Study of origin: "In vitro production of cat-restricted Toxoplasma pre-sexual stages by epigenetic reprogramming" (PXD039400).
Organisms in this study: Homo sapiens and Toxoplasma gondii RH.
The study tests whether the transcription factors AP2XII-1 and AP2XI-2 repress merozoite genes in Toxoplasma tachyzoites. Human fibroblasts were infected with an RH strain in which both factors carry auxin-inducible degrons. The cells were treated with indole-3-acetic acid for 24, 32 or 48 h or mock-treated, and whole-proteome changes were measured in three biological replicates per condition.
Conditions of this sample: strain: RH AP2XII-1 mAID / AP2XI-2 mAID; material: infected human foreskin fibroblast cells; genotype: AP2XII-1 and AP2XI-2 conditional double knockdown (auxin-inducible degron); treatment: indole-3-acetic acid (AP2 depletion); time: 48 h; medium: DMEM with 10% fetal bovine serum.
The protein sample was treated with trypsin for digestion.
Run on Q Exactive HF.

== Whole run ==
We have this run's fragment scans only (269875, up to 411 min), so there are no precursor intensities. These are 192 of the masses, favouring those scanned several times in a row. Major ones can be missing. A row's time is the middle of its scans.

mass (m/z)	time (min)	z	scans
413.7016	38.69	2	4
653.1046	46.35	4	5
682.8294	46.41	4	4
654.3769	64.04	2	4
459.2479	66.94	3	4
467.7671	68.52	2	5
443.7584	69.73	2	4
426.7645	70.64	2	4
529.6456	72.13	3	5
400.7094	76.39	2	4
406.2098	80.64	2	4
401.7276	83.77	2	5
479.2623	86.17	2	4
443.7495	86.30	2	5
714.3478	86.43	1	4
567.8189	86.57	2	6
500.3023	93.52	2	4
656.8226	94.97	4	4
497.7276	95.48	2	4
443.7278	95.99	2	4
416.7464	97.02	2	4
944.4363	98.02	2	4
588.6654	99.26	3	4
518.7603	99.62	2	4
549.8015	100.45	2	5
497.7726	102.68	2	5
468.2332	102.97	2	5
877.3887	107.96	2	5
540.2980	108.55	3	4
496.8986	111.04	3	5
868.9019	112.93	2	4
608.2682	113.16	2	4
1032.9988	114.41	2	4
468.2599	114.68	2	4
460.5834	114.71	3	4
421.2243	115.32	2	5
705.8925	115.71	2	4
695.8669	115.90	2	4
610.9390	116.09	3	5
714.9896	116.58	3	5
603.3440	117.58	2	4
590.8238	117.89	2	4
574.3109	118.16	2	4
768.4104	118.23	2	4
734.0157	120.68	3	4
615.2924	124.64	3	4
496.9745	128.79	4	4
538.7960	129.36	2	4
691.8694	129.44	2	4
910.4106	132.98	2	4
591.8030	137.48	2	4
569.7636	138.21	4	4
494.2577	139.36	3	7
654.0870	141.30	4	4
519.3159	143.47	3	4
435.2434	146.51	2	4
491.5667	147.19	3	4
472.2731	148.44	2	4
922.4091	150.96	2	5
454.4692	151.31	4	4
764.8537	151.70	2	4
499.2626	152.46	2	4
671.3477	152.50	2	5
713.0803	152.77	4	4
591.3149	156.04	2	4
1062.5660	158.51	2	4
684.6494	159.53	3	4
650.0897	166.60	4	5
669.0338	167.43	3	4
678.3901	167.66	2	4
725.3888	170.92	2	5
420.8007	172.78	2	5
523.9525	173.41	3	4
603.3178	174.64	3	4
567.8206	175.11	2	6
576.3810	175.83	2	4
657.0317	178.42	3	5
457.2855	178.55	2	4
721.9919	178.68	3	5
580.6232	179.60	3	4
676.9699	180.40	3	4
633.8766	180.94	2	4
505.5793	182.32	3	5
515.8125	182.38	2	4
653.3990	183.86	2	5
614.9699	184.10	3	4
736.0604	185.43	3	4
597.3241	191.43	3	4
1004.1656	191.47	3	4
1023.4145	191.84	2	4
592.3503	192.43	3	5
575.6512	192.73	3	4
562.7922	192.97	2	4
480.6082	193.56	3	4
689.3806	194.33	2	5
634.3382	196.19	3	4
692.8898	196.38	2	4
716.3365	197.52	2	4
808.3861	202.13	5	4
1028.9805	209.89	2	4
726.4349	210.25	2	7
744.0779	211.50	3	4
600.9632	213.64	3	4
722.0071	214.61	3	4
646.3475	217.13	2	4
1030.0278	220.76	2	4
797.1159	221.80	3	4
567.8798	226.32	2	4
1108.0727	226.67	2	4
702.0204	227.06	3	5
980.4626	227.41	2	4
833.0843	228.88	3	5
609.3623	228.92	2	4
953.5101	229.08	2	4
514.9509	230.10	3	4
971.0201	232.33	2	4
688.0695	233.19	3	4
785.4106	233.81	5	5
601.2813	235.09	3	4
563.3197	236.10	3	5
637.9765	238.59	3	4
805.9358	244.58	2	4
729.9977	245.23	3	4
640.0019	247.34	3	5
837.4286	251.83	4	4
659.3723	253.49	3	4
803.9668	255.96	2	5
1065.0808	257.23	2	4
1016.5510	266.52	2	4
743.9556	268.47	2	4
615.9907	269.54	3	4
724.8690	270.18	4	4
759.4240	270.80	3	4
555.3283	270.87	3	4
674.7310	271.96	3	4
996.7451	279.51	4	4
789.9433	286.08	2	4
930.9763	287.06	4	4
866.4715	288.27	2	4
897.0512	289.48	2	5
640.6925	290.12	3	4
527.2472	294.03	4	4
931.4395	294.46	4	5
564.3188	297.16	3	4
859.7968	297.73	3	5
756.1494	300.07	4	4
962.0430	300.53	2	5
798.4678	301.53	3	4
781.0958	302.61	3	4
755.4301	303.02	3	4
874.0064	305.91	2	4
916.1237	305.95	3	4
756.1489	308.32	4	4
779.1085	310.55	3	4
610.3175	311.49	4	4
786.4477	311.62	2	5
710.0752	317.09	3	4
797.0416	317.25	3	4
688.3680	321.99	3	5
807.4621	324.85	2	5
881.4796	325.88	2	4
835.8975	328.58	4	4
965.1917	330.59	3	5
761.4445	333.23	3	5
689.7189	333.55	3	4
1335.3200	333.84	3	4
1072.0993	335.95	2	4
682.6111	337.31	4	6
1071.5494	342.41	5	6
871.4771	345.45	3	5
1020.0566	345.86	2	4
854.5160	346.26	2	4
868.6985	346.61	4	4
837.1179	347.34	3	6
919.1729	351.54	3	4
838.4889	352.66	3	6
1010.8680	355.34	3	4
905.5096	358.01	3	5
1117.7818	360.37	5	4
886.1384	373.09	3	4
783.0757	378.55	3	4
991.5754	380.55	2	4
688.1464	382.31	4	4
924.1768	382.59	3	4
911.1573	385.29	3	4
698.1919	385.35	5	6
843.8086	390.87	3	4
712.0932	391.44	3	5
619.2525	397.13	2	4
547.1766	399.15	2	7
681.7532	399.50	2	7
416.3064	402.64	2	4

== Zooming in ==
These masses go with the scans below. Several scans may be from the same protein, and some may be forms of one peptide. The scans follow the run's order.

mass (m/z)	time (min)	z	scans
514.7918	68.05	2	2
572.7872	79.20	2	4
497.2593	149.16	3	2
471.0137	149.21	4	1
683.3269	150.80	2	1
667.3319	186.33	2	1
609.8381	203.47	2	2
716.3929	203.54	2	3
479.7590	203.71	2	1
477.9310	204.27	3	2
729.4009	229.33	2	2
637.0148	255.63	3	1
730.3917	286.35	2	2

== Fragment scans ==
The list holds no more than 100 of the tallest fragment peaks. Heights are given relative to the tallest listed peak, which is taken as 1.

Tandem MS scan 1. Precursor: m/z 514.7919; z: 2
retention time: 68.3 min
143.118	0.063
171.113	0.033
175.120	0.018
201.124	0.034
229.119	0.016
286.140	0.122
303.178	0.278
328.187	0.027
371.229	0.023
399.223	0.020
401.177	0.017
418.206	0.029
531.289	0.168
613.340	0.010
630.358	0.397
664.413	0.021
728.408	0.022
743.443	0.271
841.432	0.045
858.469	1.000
Peak labels: y(1) +R at 175.120, y(2) +Q at 303.178, y(3) +D at 418.206, y(4) +L at 531.289, y(5) +V at 630.358, y(6) +I at 743.443, y(7) +D at 858.469, b(2) +AV at 171.113, b(3) +D at 286.140, b(4) +I at 399.223, y(3)-NH3 at 401.177, a(2) at 143.118, a(4) at 371.229, DI-CO internal at 201.124, DI internal at 229.119, VDI internal at 328.187
Best hit: AVDIVLDQR (confidence 99%)

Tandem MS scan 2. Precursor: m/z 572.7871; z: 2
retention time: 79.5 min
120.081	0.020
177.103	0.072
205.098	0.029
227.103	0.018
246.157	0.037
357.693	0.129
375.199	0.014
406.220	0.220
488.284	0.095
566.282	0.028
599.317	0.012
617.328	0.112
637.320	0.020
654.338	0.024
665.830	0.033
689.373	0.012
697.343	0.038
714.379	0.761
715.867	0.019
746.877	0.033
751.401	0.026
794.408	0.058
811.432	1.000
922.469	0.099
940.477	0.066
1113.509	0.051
Peak labels: y(2) +AR at 246.157, y(3) +E at 375.199, y(4) +L at 488.284, y(5) +E at 617.328, y(6) +P at 714.379, y(6)++ at 357.693, y(7) +P at 811.432, y(7)++ at 406.220, y(8) +E at 940.477, b(2) +GF at 205.098, y(5)-H2O at 599.317, y(7)-NH3 at 794.408, y(8)-H2O at 922.469, a(2) at 177.103, EP internal at 227.103, PPELE internal at 566.282, PPELEA internal at 637.320, F immonium at 120.081
Best hit: GFEPPELEAR (confidence 99%)

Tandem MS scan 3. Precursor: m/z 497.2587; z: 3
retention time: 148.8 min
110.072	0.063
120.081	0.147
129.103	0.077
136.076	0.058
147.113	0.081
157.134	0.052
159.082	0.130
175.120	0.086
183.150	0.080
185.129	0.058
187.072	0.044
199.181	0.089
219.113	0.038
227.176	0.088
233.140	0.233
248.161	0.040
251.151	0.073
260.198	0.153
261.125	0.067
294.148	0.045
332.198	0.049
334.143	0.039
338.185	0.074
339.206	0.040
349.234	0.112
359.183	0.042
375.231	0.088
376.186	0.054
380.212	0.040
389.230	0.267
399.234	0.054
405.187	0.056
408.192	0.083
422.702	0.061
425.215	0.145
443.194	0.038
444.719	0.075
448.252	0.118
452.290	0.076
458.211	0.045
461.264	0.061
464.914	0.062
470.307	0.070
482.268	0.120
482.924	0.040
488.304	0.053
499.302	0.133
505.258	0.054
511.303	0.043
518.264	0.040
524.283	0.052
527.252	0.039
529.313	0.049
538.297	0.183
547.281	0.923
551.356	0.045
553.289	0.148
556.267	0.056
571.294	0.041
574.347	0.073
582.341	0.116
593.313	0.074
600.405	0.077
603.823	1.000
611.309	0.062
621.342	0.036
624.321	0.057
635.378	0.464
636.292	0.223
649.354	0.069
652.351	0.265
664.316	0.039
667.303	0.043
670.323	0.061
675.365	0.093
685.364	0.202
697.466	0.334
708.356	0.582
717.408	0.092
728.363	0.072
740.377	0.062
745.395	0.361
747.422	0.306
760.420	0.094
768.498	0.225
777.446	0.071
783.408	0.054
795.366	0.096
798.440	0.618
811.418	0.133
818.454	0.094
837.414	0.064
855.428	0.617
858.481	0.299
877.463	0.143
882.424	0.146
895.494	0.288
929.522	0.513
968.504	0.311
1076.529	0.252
Peak labels: y(1) +R at 175.120, y(5)++ at 389.230, y(9)++ at 547.281, y(10)++ +L at 603.823, y(11)++ +P at 652.351, b(2) +DA at 187.072, y(3)-NH3 at 461.264, y(4)-NH3 at 574.347, y(5)-NH3 at 760.420, y(9)-NH3 at 1076.529, APLG internal at 339.206, F immonium at 120.081
Best hit: DAPLGGSDWIFRR (confidence 90%)
Apparently also in the isolation window: LLAPGLALVK [z=2] - y(1) at 147.113, b(2) at 227.176, b(5) at 452.290, y(6) at 600.405, y(7) at 697.466, y(8) at 768.498

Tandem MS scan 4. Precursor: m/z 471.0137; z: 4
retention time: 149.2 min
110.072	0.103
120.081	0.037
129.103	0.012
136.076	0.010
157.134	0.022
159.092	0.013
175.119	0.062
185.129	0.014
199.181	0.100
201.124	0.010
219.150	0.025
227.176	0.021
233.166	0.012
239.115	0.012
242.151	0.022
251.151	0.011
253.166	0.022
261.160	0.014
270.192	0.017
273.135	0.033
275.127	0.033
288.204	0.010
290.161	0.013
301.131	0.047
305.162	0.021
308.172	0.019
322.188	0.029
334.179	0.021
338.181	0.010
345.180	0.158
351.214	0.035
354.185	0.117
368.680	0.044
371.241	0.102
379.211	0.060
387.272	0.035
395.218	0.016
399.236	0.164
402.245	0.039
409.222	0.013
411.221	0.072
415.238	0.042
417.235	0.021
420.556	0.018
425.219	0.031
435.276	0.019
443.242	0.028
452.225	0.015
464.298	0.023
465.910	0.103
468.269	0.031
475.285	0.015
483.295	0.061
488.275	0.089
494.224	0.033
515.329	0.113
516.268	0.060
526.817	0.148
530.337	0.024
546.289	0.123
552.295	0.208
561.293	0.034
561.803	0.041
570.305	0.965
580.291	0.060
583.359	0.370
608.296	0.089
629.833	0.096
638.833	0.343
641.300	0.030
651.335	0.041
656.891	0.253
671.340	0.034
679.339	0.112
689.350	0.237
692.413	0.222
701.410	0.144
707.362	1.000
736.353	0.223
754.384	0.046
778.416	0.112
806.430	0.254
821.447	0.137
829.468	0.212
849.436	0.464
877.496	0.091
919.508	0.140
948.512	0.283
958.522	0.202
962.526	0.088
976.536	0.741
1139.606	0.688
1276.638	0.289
Peak labels: y(1) +R at 175.119, y(2) +F at 322.188, y(4) +TF at 570.305, y(5) +H at 707.362, y(5)++ at 354.185, y(6) +V at 806.430, y(7) +L at 919.508, y(8) +G at 976.536, y(9) +Y at 1139.606, y(10)++ +H at 638.833, y(14)+++ at 552.295, b(2) +LL at 227.176, b(9) at 962.526, y(2)-NH3 at 305.162, y(3)-NH3 at 452.225, y(5)-H2O at 689.350, y(5)-H2O++ at 345.180, y(8)-H2O at 958.522, y(9)-H2O++ at 561.293, y(10)-H2O++ at 629.833, a(2) at 199.181, LA-CO internal at 157.134, LA internal at 185.129, HT internal at 239.115, LAG internal at 242.151, LH internal at 251.151, HY-CO internal at 273.135, HH internal at 275.127, HY internal at 301.131, GLH internal at 308.172, YGL internal at 334.179, VHT internal at 338.181, AGLH internal at 379.211, H immonium at 110.072, F immonium at 120.081, Y immonium at 136.076
Best hit: LLAGLHHYGLVHTFFR (confidence 99%)

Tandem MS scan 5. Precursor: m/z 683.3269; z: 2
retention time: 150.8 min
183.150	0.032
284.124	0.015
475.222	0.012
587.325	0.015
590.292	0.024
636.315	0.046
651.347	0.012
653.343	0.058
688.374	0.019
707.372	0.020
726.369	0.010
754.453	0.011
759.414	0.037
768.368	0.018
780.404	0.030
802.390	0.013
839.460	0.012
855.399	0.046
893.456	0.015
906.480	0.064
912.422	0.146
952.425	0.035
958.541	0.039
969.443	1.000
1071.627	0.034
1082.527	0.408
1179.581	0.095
Peak labels: y(4) at 653.343, y(5) +D at 768.368, y(6) +S at 855.399, y(7) +G at 912.422, y(8) +G at 969.443, y(9) +L at 1082.527, y(10) +P at 1179.581, y(10)++ at 590.292, b(3) +DAP at 284.124, y(4)-NH3 at 636.315, y(8)-NH3 at 952.425
Best hit: DAPLGGSDW(+31.99)IFR (confidence 85%)

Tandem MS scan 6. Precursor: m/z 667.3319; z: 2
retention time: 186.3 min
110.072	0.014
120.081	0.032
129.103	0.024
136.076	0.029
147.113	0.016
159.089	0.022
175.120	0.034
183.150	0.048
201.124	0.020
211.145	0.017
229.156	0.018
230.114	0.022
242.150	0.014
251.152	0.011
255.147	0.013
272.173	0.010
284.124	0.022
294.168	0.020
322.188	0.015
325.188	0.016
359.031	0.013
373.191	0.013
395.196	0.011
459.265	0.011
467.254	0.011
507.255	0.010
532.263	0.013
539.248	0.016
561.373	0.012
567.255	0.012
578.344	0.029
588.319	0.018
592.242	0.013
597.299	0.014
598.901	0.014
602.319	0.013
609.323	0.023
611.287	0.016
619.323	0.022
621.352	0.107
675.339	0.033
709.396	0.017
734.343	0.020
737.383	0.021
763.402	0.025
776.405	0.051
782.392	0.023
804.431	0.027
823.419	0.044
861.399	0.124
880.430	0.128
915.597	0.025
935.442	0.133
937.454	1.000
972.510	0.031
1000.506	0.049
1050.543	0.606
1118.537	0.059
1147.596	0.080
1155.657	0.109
Against scan 5, this peptide measures about 31.99 Da lighter. The peaks in common include that scan's b(3). Shifted by that mass: that scan's y(4) to 621.352, y(6) to 823.419, y(7) to 880.430, y(8) to 937.454, y(9) to 1050.543.
Peak labels: y(1) +R at 175.120, y(2) +F at 322.188, y(4) +WI at 621.352, y(6) +SD at 823.419, y(7) +G at 880.430, y(8) +G at 937.454, y(9) +L at 1050.543, y(10) +P at 1147.596, b(3) +DAP at 284.124, PL-CO internal at 183.150, PL internal at 211.145, PLGG internal at 325.188, F immonium at 120.081, W immonium at 159.089
Best hit: DAPLGGSDWIFR (confidence 99%)

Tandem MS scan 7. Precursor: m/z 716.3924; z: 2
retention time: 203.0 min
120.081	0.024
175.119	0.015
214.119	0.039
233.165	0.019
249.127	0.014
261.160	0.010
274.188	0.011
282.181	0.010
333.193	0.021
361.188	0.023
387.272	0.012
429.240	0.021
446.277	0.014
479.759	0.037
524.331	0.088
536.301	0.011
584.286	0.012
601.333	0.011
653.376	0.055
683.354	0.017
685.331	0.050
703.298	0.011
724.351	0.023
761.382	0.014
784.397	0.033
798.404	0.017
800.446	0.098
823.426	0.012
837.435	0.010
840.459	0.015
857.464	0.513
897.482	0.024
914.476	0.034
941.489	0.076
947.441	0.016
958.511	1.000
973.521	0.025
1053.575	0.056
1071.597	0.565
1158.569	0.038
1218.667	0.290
Peak labels: y(1) +R at 175.119, y(2) +V at 274.188, y(3) +L at 387.272, y(4) +H at 524.331, y(5) +E at 653.376, y(6) +F at 800.446, y(7) +G at 857.464, y(7)++ at 429.240, y(8) +T at 958.511, y(8)++ at 479.759, y(9) +L at 1071.597, y(9)++ at 536.301, y(10) +F at 1218.667, b(3) +GGV at 214.119, b(4) +F at 361.188, y(8)-NH3 at 941.489, a(4) at 333.193, FL-CO internal at 233.165, FL internal at 261.160, F immonium at 120.081
Best hit: GGVFLTGFEHLVR (confidence 99%)

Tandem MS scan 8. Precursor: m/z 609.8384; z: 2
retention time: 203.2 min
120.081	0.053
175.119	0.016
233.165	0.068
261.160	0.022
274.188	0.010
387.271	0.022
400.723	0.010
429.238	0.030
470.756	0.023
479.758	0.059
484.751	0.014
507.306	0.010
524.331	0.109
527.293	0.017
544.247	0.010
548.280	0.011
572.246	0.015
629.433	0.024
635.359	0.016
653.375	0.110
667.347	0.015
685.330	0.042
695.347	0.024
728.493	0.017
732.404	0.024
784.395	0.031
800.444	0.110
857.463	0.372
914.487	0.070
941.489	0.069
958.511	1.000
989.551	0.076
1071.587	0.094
Compared with scan 7, the neutral mass is about 213.11 Da lighter. The peaks in common include that scan's y(4), y(5), y(6), y(7), y(7)++, y(8), y(8)++ and y(9).
Peak labels: y(1) +R at 175.119, y(2) +V at 274.188, y(3) +L at 387.271, y(4) +H at 524.331, y(5) +E at 653.375, y(6) +F at 800.444, y(6)++ at 400.723, y(7) +G at 857.463, y(7)++ at 429.238, y(8) +T at 958.511, y(8)++ at 479.758, y(9) +L at 1071.587, b(2) +FL at 261.160, b(6) at 695.347, y(4)-NH3 at 507.306, y(5)-H2O at 635.359, y(8)-NH3 at 941.489, y(8)-H2O++ at 470.756, y(9)-H2O++ at 527.293, b(5)-H2O at 548.280, a(2) at 233.165, a(6) at 667.347, F immonium at 120.081
Best hit: FLTGFEHLVR (confidence 99%)

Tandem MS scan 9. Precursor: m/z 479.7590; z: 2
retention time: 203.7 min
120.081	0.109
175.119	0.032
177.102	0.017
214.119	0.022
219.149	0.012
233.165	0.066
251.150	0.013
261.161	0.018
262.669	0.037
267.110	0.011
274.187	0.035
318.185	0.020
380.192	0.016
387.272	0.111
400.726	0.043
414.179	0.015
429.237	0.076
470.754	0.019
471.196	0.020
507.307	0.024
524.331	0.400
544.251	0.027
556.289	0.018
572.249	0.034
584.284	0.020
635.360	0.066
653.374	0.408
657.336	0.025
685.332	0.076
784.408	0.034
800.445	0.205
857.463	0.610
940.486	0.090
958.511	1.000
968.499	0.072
Relative to scan 8, the neutral mass is about 260.16 Da lighter. The peaks in common include that scan's y(2), y(3), y(4), y(5), y(6), y(6)++, y(7) and y(7)++.
Peak labels: y(1) +R at 175.119, y(2) +V at 274.187, y(3) +L at 387.272, y(4) +H at 524.331, y(4)++ at 262.669, y(5) +E at 653.374, y(6) +F at 800.445, y(6)++ at 400.726, y(7) +G at 857.463, y(7)++ at 429.237, b(5) at 572.249, b(6) +L at 685.332, b(7) +V at 784.408, y(4)-NH3 at 507.307, y(5)-H2O at 635.360, y(5)-H2O++ at 318.185, a(5) at 544.251, a(6) at 657.336, parent-H2O++ at 470.754, parent at 958.511, HL internal at 251.150, EH internal at 267.110, EHL internal at 380.192, FEH internal at 414.179, GFEH internal at 471.196, F immonium at 120.081
Best hit: TGFEHLVR (confidence 99%)

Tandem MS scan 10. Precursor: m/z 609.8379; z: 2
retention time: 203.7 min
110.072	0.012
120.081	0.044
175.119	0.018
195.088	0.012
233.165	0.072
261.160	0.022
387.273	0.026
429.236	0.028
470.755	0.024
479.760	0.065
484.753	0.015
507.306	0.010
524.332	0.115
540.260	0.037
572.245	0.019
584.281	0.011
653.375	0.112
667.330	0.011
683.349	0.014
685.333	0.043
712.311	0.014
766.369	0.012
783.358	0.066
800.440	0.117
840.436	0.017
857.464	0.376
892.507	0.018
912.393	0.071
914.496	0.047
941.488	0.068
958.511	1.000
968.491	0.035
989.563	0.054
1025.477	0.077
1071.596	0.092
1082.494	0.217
The same precursor as scan 8. Shared peaks include that scan's y(4), y(5), y(6), y(7), y(7)++, y(8), y(8)++ and y(9).
Peak labels: y(1) +R at 175.119, y(3) +LV at 387.273, y(4) +H at 524.332, y(5) +E at 653.375, y(6) +F at 800.440, y(7) +G at 857.464, y(7)++ at 429.236, y(8) +T at 958.511, y(8)++ at 479.760, y(9) +L at 1071.596, b(2) +FL at 261.160, y(4)-NH3 at 507.306, y(7)-NH3 at 840.436, y(8)-NH3 at 941.488, y(8)-H2O++ at 470.755, a(2) at 233.165, H immonium at 110.072, F immonium at 120.081
Best hit: FLTGFEHLVR (confidence 99%)

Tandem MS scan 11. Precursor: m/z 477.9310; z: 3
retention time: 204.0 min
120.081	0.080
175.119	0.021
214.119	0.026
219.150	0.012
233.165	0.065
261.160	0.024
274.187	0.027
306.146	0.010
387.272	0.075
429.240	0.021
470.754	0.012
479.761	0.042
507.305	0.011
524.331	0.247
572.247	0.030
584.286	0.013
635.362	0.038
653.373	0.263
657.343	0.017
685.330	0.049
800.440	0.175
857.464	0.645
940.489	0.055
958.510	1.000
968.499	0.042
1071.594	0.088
Same neutral mass as scan 7, at another charge. Shared peaks include that scan's y(4), y(5), y(6), y(7), y(7)++, y(8), y(8)++ and y(9).
Peak labels: y(1) +R at 175.119, y(2) +V at 274.187, y(3) +L at 387.272, y(4) +H at 524.331, y(5) +E at 653.373, y(6) +F at 800.440, y(7) +G at 857.464, y(7)++ at 429.240, y(8) +T at 958.510, y(8)++ at 479.761, y(9) +L at 1071.594, b(3) +GGV at 214.119, y(4)-NH3 at 507.305, y(5)-H2O at 635.362, y(8)-H2O++ at 470.754, FL-CO internal at 233.165, FL internal at 261.160, TGF internal at 306.146, F immonium at 120.081
Best hit: GGVFLTGFEHLVR (confidence 99%)

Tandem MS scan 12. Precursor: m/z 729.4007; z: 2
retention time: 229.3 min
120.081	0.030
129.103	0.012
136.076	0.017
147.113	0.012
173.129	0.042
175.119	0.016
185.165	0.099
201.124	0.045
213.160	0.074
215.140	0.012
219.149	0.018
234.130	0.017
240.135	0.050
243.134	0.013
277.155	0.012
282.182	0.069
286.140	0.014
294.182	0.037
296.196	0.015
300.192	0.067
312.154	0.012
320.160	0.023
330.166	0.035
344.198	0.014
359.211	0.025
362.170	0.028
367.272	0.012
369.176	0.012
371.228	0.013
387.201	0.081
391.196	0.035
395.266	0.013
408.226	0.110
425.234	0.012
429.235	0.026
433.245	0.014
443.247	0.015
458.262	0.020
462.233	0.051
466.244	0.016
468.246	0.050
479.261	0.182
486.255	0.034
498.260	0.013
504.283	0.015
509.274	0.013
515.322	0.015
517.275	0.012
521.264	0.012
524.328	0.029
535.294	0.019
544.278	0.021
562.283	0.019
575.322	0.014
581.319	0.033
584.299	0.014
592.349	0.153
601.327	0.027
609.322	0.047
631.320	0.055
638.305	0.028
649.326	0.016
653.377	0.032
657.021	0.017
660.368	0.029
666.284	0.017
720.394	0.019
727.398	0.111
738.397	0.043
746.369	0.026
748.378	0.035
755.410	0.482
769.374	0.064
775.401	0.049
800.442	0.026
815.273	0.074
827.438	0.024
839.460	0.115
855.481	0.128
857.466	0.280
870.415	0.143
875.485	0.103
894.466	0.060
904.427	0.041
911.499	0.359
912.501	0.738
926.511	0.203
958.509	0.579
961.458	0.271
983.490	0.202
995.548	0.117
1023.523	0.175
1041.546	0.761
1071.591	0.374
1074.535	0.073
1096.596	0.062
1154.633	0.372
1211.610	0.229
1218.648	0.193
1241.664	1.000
Peak labels: none
Best hit: no confident match

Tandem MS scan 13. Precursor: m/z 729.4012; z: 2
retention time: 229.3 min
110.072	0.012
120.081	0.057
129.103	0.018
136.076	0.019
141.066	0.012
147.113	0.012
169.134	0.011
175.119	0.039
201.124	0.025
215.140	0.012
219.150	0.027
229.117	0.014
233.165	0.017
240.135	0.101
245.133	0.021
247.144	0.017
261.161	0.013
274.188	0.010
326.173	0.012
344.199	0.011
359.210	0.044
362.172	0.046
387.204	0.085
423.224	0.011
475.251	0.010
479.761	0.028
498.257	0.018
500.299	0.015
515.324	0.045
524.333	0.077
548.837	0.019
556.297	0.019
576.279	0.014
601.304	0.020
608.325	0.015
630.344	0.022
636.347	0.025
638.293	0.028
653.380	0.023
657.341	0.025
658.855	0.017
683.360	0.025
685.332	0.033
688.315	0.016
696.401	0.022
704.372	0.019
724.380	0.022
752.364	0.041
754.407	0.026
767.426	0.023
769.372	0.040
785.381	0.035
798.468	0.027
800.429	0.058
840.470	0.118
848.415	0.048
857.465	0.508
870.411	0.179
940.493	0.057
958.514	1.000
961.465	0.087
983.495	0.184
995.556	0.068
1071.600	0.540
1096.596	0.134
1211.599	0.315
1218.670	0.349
Against scan 11, the neutral mass is about 26.02 Da heavier. Shared peaks include that scan's y(1), y(2), y(4), y(5), y(7), y(8), y(8)++ and y(9). Moved by the same mass: scan 11's b(3) to 240.135.
Peak labels: y(1) +R at 175.119, y(2) +V at 274.188, y(4) +HL at 524.333, y(5) +E at 653.380, y(7) +GF at 857.465, y(8) +T at 958.514, y(8)++ at 479.761, y(9) +L at 1071.600, y(10) +F at 1218.670, b(2) +(+26.02)-GG at 141.066, b(3) +V at 240.135, b(4) +F at 387.204, y(5)-NH3 at 636.347, a(4) at 359.210, LT internal at 215.140, VF-CO internal at 219.150, FL-CO internal at 233.165, VF internal at 247.144, FL internal at 261.161, H immonium at 110.072, F immonium at 120.081
Best hit: (+26.02)-GGVFLTGFEHLVR (confidence 80%)

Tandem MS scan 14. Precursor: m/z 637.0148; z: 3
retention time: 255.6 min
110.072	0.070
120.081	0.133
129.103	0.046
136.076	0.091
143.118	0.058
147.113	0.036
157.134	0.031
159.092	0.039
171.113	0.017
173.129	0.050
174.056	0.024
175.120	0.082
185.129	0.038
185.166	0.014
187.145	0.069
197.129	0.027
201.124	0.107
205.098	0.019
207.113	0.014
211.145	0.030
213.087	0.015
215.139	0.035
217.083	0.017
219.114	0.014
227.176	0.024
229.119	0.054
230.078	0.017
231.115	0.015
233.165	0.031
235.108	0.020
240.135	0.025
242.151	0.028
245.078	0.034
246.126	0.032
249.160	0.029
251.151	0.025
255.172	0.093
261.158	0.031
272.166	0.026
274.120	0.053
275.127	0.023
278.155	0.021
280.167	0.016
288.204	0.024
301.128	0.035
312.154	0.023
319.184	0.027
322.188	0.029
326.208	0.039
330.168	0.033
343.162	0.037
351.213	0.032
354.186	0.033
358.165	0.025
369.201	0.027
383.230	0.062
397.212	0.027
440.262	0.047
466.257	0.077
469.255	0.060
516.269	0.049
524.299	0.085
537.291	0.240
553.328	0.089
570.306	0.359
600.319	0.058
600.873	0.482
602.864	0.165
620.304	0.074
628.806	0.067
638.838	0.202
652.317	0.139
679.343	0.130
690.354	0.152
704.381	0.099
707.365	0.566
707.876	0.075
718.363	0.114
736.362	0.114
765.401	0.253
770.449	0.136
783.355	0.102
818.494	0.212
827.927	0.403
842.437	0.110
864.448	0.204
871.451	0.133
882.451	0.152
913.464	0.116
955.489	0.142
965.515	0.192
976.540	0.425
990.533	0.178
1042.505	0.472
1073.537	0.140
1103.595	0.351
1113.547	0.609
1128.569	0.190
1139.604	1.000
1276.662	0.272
Compared with scan 4, this peptide measures about 28.00 Da heavier. Recurring here: scan 4's y(1), y(2), y(4), y(5), y(5)++, y(8), y(9) and y(10)++. Moved by the same mass: scan 4's b(2) to 255.172.
Peak labels: y(1) +R at 175.120, y(2) +F at 322.188, y(3) +F at 469.255, y(4) +T at 570.306, y(5) +H at 707.365, y(5)++ at 354.186, y(8) +GLV at 976.540, y(9) +Y at 1139.604, y(10) +H at 1276.662, y(10)++ at 638.838, b(2) +(+27.99)-LL at 255.172, b(3) +A at 326.208, b(4) +G at 383.230, b(10) at 1103.595, a(2) at 227.176, LAG internal at 242.151, H immonium at 110.072, F immonium at 120.081, Y immonium at 136.076
Best hit: (+27.99)-LLAGLHHYGLVHTFFR (confidence 90%)

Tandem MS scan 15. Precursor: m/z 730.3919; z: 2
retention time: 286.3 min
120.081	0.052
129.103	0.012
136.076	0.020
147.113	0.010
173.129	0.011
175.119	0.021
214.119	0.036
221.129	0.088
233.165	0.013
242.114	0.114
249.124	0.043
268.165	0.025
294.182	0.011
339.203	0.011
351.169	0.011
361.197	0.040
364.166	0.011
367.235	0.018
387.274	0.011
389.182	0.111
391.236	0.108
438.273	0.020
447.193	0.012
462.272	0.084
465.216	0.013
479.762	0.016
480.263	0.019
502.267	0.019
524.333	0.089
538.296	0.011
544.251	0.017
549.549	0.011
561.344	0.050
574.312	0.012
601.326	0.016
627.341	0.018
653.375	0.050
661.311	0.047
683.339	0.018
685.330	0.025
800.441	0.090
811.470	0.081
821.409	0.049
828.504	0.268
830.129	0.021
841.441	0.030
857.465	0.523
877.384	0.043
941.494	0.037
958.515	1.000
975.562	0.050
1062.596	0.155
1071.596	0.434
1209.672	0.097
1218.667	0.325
Compared with scan 11, this peptide measures about 28.00 Da heavier. The peaks in common include that scan's y(3), y(4), y(5), y(6), y(7), y(8), y(8)++ and y(9). Moved by the same mass: scan 11's b(3) to 242.114.
Peak labels: y(1) +R at 175.119, y(3) +LV at 387.274, y(4) +H at 524.333, y(5) +E at 653.375, y(6) +F at 800.441, y(7) +G at 857.465, y(8) +T at 958.515, y(8)++ at 479.762, y(9) +L at 1071.596, y(10) +F at 1218.667, b(3) +(+27.99)-GGV at 242.114, b(4) +F at 389.182, b(5) +L at 502.267, y(8)-NH3 at 941.494, y(10)-NH3++ at 601.326, a(3) at 214.119, F immonium at 120.081, y(8)++ 13C at 480.263
Best hit: (+27.99)-GGVFLTGFEHLVR (confidence 70%)

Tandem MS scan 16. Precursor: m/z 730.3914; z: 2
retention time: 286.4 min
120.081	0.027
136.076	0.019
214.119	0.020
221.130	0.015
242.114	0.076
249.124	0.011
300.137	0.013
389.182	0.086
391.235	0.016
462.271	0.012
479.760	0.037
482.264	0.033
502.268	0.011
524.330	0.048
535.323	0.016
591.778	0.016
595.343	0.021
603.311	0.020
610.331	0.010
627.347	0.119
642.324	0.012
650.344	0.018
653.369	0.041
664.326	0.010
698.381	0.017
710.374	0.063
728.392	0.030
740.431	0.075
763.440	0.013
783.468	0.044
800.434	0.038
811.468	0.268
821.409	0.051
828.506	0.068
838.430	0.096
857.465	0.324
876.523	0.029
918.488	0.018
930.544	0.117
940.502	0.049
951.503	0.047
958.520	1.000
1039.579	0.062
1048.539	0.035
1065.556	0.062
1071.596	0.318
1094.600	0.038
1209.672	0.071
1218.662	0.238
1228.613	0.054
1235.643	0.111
Against scan 11, the neutral mass is about 28.00 Da heavier. Recurring here: that scan's y(4), y(5), y(6), y(7), y(8), y(8)++ and y(9). Moved by the same mass: scan 11's b(3) to 242.114.
Peak labels: y(4) at 524.330, y(5) +E at 653.369, y(6) +F at 800.434, y(7) +G at 857.465, y(8) +T at 958.520, y(8)++ at 479.760, y(9) +L at 1071.596, y(10) +F at 1218.662, b(3) +(+27.99)-GGV at 242.114, b(4) +F at 389.182, b(5) +L at 502.268, b(6) +T at 603.311, y(8)-H2O at 940.502, b(7)-H2O at 642.324, a(3) at 214.119, F immonium at 120.081
Best hit: (+27.99)-GGVFLTGFEHLVR (confidence 80%)

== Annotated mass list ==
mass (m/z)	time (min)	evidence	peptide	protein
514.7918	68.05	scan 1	AVDIVLDQR	ROP8
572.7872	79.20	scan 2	GFEPPELEAR	ROP8
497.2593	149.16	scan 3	DAPLGGSDWIFRR	ROP8
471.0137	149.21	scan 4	LLAGLHHYGLVHTFFR	ROP8
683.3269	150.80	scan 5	DAPLGGSDW(+31.99)IFR	ROP8
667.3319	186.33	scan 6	DAPLGGSDWIFR	ROP8
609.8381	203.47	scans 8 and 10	FLTGFEHLVR	ROP8
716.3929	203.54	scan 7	GGVFLTGFEHLVR	ROP8
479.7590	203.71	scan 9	TGFEHLVR	ROP8
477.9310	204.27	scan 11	GGVFLTGFEHLVR	ROP8
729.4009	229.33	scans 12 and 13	(+26.02)-GGVFLTGFEHLVR (uncertain)	ROP8, if the peptide is right
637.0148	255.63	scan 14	(+27.99)-LLAGLHHYGLVHTFFR	ROP8
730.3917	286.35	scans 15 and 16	(+27.99)-GGVFLTGFEHLVR (uncertain)	ROP8, if the peptide is right

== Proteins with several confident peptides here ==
- Scans 1, 2, 3, 4, 5, 6, 7, 8, 9, 10, 11 and 14: 8 peptides of Rhoptry protein 8 (ROP8, A0A0B5KXC2, Toxoplasma gondii). These scans cover residues 409-446, 458-467 and 507-519 of its 575 residues. Scans 13, 15 and 16 may belong here too.